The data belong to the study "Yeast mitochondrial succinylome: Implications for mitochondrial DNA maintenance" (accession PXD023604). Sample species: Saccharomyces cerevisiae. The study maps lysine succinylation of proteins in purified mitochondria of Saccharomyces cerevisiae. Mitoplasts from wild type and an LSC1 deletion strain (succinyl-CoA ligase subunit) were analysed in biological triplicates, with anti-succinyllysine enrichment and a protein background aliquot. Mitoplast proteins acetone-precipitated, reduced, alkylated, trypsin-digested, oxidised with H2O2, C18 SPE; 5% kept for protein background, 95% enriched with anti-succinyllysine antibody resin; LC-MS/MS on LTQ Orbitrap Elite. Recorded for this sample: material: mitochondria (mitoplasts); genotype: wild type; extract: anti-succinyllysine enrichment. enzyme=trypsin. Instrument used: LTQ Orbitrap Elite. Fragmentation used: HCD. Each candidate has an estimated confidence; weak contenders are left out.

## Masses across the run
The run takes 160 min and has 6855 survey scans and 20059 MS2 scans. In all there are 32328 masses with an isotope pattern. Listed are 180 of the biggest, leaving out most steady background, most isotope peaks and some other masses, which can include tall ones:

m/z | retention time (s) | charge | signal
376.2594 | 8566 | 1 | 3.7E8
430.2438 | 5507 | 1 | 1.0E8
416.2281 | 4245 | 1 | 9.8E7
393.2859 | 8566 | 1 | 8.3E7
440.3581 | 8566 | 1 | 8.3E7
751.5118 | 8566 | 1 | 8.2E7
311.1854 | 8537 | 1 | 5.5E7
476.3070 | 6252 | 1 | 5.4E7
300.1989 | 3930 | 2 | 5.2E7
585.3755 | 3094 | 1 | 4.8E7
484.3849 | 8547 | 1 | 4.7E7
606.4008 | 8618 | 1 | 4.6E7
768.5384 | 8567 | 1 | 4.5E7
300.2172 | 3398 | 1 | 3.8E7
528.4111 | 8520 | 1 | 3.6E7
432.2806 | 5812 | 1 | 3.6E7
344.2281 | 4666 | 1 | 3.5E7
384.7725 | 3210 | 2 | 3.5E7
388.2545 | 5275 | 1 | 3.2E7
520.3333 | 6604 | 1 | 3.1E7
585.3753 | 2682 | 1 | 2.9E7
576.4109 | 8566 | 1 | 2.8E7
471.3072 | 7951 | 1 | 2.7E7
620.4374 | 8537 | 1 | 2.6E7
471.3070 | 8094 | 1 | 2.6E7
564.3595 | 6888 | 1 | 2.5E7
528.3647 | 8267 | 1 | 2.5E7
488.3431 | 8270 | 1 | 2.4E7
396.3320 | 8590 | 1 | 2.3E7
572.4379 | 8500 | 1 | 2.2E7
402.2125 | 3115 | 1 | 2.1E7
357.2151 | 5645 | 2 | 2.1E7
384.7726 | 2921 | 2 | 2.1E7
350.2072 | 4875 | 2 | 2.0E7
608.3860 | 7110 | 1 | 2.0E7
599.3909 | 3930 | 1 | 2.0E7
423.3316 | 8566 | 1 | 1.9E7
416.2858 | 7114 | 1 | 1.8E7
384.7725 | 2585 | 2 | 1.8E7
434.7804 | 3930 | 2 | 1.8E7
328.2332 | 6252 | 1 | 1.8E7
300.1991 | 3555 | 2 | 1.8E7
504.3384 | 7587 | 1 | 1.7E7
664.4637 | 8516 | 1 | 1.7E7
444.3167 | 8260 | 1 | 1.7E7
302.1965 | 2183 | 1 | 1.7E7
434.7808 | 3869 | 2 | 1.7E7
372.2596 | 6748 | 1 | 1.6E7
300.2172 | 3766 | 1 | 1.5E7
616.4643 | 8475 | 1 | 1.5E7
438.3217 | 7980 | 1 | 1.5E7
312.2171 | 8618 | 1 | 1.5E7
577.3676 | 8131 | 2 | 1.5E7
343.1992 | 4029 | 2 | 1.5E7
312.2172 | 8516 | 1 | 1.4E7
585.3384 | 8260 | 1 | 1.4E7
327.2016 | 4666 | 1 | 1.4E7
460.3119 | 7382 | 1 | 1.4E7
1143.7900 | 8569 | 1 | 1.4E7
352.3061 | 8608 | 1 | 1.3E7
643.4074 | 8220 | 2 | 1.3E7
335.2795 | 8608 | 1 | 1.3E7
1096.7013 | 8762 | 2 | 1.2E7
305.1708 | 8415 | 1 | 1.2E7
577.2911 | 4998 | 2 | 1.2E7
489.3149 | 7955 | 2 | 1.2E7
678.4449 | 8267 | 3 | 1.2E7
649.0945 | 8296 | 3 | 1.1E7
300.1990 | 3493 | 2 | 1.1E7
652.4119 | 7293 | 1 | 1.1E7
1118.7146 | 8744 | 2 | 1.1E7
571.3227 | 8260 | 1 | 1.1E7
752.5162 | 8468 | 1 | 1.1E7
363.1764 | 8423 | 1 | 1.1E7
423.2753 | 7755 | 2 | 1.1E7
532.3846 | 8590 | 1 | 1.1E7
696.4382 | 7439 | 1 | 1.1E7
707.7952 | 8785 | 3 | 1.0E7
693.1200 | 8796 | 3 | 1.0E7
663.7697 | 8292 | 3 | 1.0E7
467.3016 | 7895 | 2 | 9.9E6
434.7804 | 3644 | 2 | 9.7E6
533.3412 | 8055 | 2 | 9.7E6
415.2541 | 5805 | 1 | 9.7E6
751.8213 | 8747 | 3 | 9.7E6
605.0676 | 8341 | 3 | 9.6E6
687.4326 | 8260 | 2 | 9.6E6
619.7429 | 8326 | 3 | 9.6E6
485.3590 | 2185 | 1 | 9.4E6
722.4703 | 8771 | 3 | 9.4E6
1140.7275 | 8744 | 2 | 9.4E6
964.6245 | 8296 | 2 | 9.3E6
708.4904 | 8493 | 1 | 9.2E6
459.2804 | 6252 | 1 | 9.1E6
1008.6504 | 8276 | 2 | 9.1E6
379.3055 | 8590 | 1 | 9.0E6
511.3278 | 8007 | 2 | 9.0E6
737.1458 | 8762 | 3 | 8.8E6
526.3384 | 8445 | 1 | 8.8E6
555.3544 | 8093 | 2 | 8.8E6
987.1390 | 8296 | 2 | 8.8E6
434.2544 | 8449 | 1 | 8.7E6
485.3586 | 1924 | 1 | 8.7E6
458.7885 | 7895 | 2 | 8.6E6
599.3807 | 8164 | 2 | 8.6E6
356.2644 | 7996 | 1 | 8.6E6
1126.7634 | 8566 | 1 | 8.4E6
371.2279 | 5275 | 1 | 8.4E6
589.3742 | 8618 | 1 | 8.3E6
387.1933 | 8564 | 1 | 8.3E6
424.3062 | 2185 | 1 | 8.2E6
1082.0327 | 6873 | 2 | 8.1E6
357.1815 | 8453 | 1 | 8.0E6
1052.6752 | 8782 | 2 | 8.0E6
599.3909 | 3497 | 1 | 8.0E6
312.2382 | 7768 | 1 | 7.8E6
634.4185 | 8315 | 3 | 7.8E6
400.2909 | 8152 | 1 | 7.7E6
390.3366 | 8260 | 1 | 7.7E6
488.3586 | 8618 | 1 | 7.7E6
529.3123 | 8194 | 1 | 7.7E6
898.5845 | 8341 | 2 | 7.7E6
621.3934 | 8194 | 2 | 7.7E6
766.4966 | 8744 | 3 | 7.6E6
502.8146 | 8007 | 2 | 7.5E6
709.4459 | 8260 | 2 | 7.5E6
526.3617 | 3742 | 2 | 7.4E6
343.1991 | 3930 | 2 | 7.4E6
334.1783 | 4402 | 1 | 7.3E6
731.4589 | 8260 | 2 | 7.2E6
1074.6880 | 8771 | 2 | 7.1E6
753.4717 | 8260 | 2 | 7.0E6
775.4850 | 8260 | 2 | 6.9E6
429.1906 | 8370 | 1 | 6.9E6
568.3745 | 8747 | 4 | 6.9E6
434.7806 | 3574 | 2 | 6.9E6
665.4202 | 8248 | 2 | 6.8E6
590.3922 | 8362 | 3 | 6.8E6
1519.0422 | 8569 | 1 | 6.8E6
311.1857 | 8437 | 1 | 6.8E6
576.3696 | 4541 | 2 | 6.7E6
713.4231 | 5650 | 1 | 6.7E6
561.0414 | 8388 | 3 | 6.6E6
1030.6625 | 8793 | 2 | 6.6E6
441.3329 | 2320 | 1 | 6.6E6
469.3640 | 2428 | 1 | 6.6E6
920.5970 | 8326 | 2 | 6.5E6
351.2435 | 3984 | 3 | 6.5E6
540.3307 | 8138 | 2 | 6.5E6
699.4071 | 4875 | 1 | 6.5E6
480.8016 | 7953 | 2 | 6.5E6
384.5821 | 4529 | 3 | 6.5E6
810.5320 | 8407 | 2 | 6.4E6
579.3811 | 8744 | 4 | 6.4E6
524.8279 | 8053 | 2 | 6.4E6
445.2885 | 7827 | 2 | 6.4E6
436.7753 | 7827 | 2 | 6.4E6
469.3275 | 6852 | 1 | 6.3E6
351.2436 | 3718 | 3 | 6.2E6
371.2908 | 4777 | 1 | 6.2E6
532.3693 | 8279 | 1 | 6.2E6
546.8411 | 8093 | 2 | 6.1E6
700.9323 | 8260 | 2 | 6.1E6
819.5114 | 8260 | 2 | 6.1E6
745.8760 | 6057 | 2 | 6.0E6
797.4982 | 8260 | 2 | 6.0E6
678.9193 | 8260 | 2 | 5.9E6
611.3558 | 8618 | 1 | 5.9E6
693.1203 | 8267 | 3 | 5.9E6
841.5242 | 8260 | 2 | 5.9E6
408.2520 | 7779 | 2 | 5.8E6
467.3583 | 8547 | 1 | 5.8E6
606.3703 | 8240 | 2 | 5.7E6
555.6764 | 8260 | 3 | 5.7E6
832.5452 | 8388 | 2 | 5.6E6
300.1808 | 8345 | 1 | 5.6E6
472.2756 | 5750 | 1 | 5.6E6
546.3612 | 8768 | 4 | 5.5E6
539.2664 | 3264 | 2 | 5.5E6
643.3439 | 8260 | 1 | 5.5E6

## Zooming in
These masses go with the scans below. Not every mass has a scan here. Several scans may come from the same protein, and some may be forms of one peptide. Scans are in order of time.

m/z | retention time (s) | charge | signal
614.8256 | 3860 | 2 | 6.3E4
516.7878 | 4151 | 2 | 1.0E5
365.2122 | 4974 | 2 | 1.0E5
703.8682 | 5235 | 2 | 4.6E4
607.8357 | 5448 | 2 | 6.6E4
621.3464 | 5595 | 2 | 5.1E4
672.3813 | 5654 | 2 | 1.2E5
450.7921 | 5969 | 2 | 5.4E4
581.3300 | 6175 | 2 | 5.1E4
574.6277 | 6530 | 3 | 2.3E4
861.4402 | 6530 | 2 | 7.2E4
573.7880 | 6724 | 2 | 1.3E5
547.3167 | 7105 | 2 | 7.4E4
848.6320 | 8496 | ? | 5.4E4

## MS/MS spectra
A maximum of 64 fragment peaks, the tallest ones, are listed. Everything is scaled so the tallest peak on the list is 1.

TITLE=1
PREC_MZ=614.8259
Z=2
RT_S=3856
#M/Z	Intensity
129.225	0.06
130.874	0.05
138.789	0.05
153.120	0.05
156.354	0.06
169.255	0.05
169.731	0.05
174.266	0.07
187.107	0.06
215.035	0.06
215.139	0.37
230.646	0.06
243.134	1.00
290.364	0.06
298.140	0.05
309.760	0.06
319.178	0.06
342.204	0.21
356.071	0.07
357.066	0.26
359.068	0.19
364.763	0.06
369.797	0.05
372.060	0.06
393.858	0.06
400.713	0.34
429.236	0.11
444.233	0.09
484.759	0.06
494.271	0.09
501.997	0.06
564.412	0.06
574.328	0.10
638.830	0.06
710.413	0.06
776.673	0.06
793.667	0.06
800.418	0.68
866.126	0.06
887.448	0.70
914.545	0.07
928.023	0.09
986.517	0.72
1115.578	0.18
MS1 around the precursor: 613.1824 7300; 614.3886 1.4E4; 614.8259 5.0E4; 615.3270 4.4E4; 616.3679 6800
Labelled peaks: int VS = 187.107; a2 = 215.139; b2 = 243.134; int PEA = 298.140; b3 = 342.204; y6^2 = 400.713; b4 = 429.236; y7^2 = 444.233; y8-18^2 = 484.759; y4 = 574.328; y6 = 800.418; y7 = 887.448; y8 = 986.517; y9 = 1115.578
Leading candidate: IEVSPEAQK(succ)K (weak); else IEVSPEAQKK(succ) (weak)
Localization is not certain.
From: C-1-tetrahydrofolate synthase, mitochondrial (MIS1, P09440)

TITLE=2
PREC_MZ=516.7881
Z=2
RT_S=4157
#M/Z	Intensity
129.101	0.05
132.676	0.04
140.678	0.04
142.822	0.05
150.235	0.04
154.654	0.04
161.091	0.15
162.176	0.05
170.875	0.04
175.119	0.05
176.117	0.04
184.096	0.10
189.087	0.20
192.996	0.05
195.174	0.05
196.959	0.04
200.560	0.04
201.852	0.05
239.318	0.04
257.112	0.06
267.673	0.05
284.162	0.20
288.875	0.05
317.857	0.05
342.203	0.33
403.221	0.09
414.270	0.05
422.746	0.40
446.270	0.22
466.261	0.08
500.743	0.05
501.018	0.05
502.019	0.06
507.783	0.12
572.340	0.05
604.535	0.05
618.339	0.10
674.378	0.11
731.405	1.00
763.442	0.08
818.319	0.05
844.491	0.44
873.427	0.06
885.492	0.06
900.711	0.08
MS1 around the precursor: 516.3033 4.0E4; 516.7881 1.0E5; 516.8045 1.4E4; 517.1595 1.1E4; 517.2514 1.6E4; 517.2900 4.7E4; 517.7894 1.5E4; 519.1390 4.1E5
Labelled peaks: a2 = 161.091; y1 = 175.119; b2 = 189.087; b3-18 = 284.162; y7^2 = 422.746; y4 = 446.270; y8^2 = 466.261; parent-18^2 = 507.783; y5 = 674.378; y6 = 731.405; y7 = 844.491
Leading candidate: TSIGK(succ)SIAR (strong)
From: Lon protease homolog, mitochondrial (PIM1, P36775)

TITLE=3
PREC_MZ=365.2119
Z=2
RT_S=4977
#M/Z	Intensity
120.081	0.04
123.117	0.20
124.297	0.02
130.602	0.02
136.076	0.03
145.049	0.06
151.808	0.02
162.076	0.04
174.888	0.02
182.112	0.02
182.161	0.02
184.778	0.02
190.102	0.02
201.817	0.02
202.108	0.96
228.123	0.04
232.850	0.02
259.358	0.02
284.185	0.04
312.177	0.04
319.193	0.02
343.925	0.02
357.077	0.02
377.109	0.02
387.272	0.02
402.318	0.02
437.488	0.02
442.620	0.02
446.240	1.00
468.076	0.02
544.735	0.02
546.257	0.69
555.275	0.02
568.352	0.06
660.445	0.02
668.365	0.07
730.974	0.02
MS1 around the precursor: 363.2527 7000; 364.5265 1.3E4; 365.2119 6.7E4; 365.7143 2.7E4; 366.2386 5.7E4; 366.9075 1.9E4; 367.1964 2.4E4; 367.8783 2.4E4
Labelled peaks: no ion series assigned
Leading candidate: unassigned

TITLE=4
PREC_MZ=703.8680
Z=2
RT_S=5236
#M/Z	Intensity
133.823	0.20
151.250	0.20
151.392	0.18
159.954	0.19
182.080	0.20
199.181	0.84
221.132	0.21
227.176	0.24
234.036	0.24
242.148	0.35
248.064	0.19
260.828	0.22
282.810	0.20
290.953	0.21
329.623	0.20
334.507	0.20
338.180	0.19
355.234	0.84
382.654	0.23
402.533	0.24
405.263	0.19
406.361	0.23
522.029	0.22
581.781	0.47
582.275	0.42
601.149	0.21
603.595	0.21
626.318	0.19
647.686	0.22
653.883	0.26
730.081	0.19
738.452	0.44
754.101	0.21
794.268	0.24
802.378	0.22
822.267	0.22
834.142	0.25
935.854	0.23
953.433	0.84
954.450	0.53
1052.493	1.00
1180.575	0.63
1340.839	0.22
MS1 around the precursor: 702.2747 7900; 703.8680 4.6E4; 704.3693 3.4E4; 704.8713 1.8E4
Labelled peaks: y1 = 182.080; a2 = 199.181; b2 = 227.176; int IQ = 242.148; b3 = 355.234; y11-18^2 = 581.781; y11-17^2 = 582.275; b7 = 738.452; y9 = 953.433; y10 = 1052.493; y11 = 1180.575
Leading candidate: IIQVGARPDSSTY (moderate)
From: C-1-tetrahydrofolate synthase, mitochondrial (MIS1, P09440), if the peptide is right

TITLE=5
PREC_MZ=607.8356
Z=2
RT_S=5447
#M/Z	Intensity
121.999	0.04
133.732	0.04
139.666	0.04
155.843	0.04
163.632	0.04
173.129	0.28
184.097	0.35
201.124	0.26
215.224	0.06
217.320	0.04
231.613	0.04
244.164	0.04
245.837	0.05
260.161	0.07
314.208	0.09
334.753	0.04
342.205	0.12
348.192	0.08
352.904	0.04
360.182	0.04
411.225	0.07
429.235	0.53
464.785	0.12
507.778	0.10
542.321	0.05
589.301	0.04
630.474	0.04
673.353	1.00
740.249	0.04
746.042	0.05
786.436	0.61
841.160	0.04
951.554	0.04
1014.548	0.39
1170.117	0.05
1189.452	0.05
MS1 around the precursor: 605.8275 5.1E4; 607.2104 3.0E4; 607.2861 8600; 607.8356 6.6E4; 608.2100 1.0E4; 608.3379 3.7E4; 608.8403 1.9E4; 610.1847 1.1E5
Labelled peaks: a2 = 173.129; b2 = 201.124; int LK(succ)-28 = 314.208; int LK(succ) = 342.205; b3-18 = 411.225; b3 = 429.235; y8^2 = 507.778; b4 = 542.321; y6 = 673.353; y7 = 786.436; y8 = 1014.548
Leading candidate: SLK(succ)LPDSVQK (strong)
From: Lon protease homolog, mitochondrial (PIM1, P36775)

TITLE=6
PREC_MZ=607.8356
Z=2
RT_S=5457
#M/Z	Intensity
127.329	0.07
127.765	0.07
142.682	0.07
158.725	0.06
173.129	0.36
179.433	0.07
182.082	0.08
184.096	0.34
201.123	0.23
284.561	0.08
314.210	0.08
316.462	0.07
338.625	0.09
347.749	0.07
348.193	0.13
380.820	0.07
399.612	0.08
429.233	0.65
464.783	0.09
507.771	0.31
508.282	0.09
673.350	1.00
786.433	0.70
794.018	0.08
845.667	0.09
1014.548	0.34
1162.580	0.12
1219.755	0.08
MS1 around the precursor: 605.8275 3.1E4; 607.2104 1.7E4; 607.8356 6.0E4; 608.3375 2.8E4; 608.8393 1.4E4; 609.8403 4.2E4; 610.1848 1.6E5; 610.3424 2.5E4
The same precursor as scan 5 and at about the same time. Shared peaks include that scan's b2, b3, y6, y7, y8 and y8^2.
Labelled peaks: a2 = 173.129; b2 = 201.123; b3 = 429.233; y8^2 = 507.771; y6 = 673.350; y7 = 786.433; y8 = 1014.548
Leading candidate: SLK(succ)LPDSVQK (strong)
From: Lon protease homolog, mitochondrial (PIM1, P36775)

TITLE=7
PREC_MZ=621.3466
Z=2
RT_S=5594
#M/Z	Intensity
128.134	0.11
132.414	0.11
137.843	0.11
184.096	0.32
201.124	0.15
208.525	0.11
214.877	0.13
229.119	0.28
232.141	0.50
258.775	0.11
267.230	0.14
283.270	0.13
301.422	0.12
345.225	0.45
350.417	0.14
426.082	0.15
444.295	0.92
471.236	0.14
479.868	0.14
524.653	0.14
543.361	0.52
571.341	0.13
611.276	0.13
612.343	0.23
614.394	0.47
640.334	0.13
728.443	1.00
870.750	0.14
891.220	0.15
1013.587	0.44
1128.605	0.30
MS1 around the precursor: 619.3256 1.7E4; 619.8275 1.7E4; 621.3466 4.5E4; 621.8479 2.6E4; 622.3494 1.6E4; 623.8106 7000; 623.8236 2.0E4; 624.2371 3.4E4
Labelled peaks: a2 = 201.124; b2 = 229.119; y2 = 232.141; y3 = 345.225; y4 = 444.295; y5 = 543.361; b5-17 = 611.276; parent-18^2 = 612.343; y6 = 614.394; y7 = 728.443; y9 = 1013.587; y10 = 1128.605
Leading candidate: LDGK(succ)NAVVLGR (very strong)
From: C-1-tetrahydrofolate synthase, mitochondrial (MIS1, P09440)

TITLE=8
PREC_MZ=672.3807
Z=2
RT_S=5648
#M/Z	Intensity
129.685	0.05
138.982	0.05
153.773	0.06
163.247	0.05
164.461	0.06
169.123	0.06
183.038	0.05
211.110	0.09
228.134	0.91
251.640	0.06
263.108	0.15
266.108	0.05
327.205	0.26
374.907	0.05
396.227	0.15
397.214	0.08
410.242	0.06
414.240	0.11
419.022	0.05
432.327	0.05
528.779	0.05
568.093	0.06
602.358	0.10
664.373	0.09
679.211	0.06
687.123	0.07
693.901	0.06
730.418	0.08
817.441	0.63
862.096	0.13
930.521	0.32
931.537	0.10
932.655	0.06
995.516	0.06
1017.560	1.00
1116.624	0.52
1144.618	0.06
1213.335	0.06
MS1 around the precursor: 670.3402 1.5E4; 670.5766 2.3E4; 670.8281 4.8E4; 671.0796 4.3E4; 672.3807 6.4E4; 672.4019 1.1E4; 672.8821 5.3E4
Labelled peaks: b2-17 = 211.110; b2 = 228.134; b3 = 327.205; b4-18 = 396.227; b4-17 = 397.214; b4 = 414.240; y4 = 602.358; y5 = 730.418; y6 = 817.441; y7 = 930.521; y8 = 1017.560; y9 = 1116.624
Leading candidate: INVSISQK(succ)NLK (moderate); else INVSISQKNLK(succ) (very weak)
Localization is not certain.
From: Lon protease homolog, mitochondrial (PIM1, P36775)

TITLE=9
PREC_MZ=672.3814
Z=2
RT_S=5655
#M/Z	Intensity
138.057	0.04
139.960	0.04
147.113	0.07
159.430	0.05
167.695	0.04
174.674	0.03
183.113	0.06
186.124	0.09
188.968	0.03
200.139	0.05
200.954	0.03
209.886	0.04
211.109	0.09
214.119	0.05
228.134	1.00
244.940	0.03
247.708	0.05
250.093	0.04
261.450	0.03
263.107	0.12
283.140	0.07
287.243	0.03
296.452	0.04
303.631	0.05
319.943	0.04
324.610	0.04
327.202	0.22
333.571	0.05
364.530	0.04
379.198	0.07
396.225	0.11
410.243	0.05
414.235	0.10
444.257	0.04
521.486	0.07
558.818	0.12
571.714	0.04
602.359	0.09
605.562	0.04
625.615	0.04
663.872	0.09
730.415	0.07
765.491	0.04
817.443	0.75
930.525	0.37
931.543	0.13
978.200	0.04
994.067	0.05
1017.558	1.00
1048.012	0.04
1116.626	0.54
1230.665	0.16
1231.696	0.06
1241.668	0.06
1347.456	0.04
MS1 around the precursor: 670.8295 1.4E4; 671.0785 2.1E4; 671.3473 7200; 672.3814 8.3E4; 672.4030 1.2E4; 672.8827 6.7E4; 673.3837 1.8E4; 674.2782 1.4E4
Labelled peaks: y1 = 147.113; int NV-28 = 186.124; a2 = 200.139; b2-17 = 211.109; int NV = 214.119; b2 = 228.134; b3 = 327.202; b4-18 = 396.225; b4 = 414.235; y9^2 = 558.818; parent-17^2 = 663.872; y5 = 730.415; y6 = 817.443; y7 = 930.525; y8 = 1017.558; y9 = 1116.626; y10 = 1230.665
Leading candidate: INVSISQK(succ)NLK (strong); else INVSISQKNLK(succ) (very weak)
Localization is not certain.
From: Lon protease homolog, mitochondrial (PIM1, P36775)

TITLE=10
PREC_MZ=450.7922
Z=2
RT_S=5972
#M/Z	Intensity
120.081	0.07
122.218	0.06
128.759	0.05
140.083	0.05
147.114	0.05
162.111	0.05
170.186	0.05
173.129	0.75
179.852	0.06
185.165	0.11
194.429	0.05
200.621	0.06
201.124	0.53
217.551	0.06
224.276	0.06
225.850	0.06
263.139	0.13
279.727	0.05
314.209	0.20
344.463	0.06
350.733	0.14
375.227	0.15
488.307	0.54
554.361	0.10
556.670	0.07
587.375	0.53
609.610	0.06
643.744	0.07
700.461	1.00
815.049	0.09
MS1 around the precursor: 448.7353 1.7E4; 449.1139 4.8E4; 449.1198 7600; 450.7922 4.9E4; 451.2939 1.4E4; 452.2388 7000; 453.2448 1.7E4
Labelled peaks: y1 = 147.114; a2 = 173.129; b2 = 201.124; b3 = 314.209; y5^2 = 350.733; y2 = 375.227; y3 = 488.307; y4 = 587.375; y5 = 700.461
Leading candidate: SLLVLK(succ)K (moderate); else SLLVLKK(succ) (very weak)
Localization is not certain.
From: Lon protease homolog, mitochondrial (PIM1, P36775)

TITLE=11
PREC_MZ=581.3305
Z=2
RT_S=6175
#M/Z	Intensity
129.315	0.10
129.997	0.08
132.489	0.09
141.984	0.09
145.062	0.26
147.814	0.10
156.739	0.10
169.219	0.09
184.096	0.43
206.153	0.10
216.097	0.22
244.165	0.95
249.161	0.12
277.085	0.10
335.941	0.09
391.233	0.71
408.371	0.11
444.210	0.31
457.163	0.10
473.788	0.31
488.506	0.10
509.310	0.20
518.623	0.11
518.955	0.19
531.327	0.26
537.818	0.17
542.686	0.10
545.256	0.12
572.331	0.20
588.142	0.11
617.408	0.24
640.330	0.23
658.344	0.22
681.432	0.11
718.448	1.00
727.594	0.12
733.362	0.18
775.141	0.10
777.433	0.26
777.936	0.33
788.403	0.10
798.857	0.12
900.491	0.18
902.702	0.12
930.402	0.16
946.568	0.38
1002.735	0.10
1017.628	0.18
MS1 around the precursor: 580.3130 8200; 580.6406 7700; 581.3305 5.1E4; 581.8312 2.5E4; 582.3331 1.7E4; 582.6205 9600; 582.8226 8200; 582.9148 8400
Labelled peaks: b2 = 145.062; b3 = 216.097; y2 = 244.165; y3 = 391.233; b4 = 444.210; y7^2 = 473.788; y8^2 = 509.310; y9^2 = 537.818; b5 = 545.256; parent-18^2 = 572.331; y5 = 617.408; b6-18 = 640.330; b6 = 658.344; y6 = 718.448; b8-18 = 900.491; y7 = 946.568
Leading candidate: SGAK(succ)TIIFPK (very strong)
From: Lon protease homolog, mitochondrial (PIM1, P36775)

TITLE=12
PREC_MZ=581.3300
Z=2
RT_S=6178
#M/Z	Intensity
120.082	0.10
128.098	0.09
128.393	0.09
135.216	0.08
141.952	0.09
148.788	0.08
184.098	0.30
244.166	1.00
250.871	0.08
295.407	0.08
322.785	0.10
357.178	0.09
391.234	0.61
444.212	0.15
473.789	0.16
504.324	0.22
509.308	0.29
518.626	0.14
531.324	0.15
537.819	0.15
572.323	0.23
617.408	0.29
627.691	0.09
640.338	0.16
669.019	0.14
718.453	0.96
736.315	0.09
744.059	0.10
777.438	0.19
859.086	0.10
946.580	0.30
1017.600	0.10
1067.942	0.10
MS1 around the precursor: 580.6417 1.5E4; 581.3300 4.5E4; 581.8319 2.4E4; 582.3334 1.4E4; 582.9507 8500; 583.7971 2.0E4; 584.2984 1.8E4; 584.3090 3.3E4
The same precursor as scan 11 and at about the same time. Recurring here: scan 11's y2, y3, y5, y6, y7, y7^2, y8^2 and y9^2.
Labelled peaks: Imm-F = 120.082; y2 = 244.166; int GAK(succ) = 357.178; y3 = 391.234; b4 = 444.212; y7^2 = 473.789; y4 = 504.324; y8^2 = 509.308; y9^2 = 537.819; parent-18^2 = 572.323; y5 = 617.408; b6-18 = 640.338; y6 = 718.453; y7 = 946.580; y8 = 1017.600
Leading candidate: SGAK(succ)TIIFPK (very strong)
From: Lon protease homolog, mitochondrial (PIM1, P36775)

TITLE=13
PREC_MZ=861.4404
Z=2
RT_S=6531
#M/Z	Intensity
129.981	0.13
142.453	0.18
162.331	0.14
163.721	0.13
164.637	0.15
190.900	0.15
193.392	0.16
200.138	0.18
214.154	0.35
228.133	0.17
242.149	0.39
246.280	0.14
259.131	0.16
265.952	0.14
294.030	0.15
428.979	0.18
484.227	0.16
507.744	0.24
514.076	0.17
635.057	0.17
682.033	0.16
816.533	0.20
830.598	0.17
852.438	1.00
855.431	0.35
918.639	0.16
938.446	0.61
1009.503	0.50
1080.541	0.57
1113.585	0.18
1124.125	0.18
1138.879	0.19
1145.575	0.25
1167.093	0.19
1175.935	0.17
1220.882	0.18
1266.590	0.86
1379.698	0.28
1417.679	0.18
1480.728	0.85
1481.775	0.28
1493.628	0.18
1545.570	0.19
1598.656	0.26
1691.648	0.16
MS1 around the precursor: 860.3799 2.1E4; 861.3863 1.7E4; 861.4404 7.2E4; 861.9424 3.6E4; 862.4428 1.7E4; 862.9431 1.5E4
Labelled peaks: a2 = 214.154; b2 = 242.149; parent-18^2 = 852.438; y7 = 938.446; y8 = 1009.503; y9 = 1080.541; y11 = 1266.590; y12 = 1379.698; y13 = 1480.728
Leading candidate: QITIGEAATEK(succ)GFTR (strong)
From: C-1-tetrahydrofolate synthase, mitochondrial (MIS1, P09440)

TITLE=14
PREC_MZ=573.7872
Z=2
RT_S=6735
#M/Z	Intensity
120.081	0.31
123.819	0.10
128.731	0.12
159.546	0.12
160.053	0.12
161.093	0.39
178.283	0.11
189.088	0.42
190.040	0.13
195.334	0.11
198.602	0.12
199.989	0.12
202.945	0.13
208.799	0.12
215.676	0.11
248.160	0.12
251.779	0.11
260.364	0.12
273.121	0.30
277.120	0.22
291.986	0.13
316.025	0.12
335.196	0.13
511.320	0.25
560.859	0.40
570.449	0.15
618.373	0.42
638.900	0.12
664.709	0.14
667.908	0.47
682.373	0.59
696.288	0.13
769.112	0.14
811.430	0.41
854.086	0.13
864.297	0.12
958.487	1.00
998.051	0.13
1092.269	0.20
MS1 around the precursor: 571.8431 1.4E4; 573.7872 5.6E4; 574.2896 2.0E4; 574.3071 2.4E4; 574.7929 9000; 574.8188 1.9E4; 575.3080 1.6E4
Labelled peaks: no ion series assigned
Leading candidate: not identified

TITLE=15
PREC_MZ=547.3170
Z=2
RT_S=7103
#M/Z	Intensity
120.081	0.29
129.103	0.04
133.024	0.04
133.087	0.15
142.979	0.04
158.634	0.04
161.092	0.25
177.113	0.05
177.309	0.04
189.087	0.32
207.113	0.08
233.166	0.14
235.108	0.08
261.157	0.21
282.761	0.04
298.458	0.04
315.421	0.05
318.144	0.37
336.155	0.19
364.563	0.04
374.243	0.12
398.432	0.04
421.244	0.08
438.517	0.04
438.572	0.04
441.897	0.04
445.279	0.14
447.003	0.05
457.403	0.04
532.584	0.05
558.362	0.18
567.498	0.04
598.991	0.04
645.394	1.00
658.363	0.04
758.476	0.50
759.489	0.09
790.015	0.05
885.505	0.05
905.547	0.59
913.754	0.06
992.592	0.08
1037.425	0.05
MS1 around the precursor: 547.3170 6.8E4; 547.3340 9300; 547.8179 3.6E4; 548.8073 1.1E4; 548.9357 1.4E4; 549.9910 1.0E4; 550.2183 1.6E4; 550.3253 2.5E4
Labelled peaks: Imm-F = 120.081; y1-18 = 129.103; a2 = 161.092; b2 = 189.087; int SF-28 = 207.113; int SF = 235.108; y2 = 261.157; b3-18 = 318.144; b3 = 336.155; y3 = 374.243; y4 = 445.279; y5 = 558.362; y6 = 645.394; y7 = 758.476; y8 = 905.547; y9 = 992.592
Leading candidate: TSFLSLALNK (very strong)
From: Lon protease homolog, mitochondrial (PIM1, P36775)

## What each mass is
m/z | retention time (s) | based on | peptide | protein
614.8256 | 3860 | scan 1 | IEVSPEAQK(succ)K (site uncertain) | MIS1
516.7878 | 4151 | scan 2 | TSIGK(succ)SIAR | PIM1
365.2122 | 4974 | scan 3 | not assigned | -
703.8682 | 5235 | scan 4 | IIQVGARPDSSTY (uncertain) | MIS1, if the peptide is right
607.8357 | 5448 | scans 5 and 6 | SLK(succ)LPDSVQK | PIM1
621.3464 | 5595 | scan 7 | LDGK(succ)NAVVLGR | MIS1
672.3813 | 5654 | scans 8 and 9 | INVSISQK(succ)NLK (site uncertain) | PIM1
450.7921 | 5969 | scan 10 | SLLVLK(succ)K (site uncertain) | PIM1
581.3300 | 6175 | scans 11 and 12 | SGAK(succ)TIIFPK | PIM1
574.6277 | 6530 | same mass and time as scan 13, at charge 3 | QITIGEAATEK(succ)GFTR | MIS1
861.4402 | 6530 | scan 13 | QITIGEAATEK(succ)GFTR | MIS1
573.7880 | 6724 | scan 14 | not assigned | -
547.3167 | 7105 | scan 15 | TSFLSLALNK | PIM1
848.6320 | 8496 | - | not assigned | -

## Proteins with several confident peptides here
- Scans 1, 7 and 13: 3 peptides of C-1-tetrahydrofolate synthase, mitochondrial (MIS1, P09440). These scans cover residues 192-202, 572-586 and 880-889 of its 975 residues. Scan 4 may belong here too.
- Scans 2, 5, 6, 8, 9, 10, 11, 12 and 15: 6 peptides of Lon protease homolog, mitochondrial (PIM1, P36775). These scans cover residues 472-478, 536-545, 639-647, 897-907, 1022-1031 and 1065-1074 of its 1133 residues.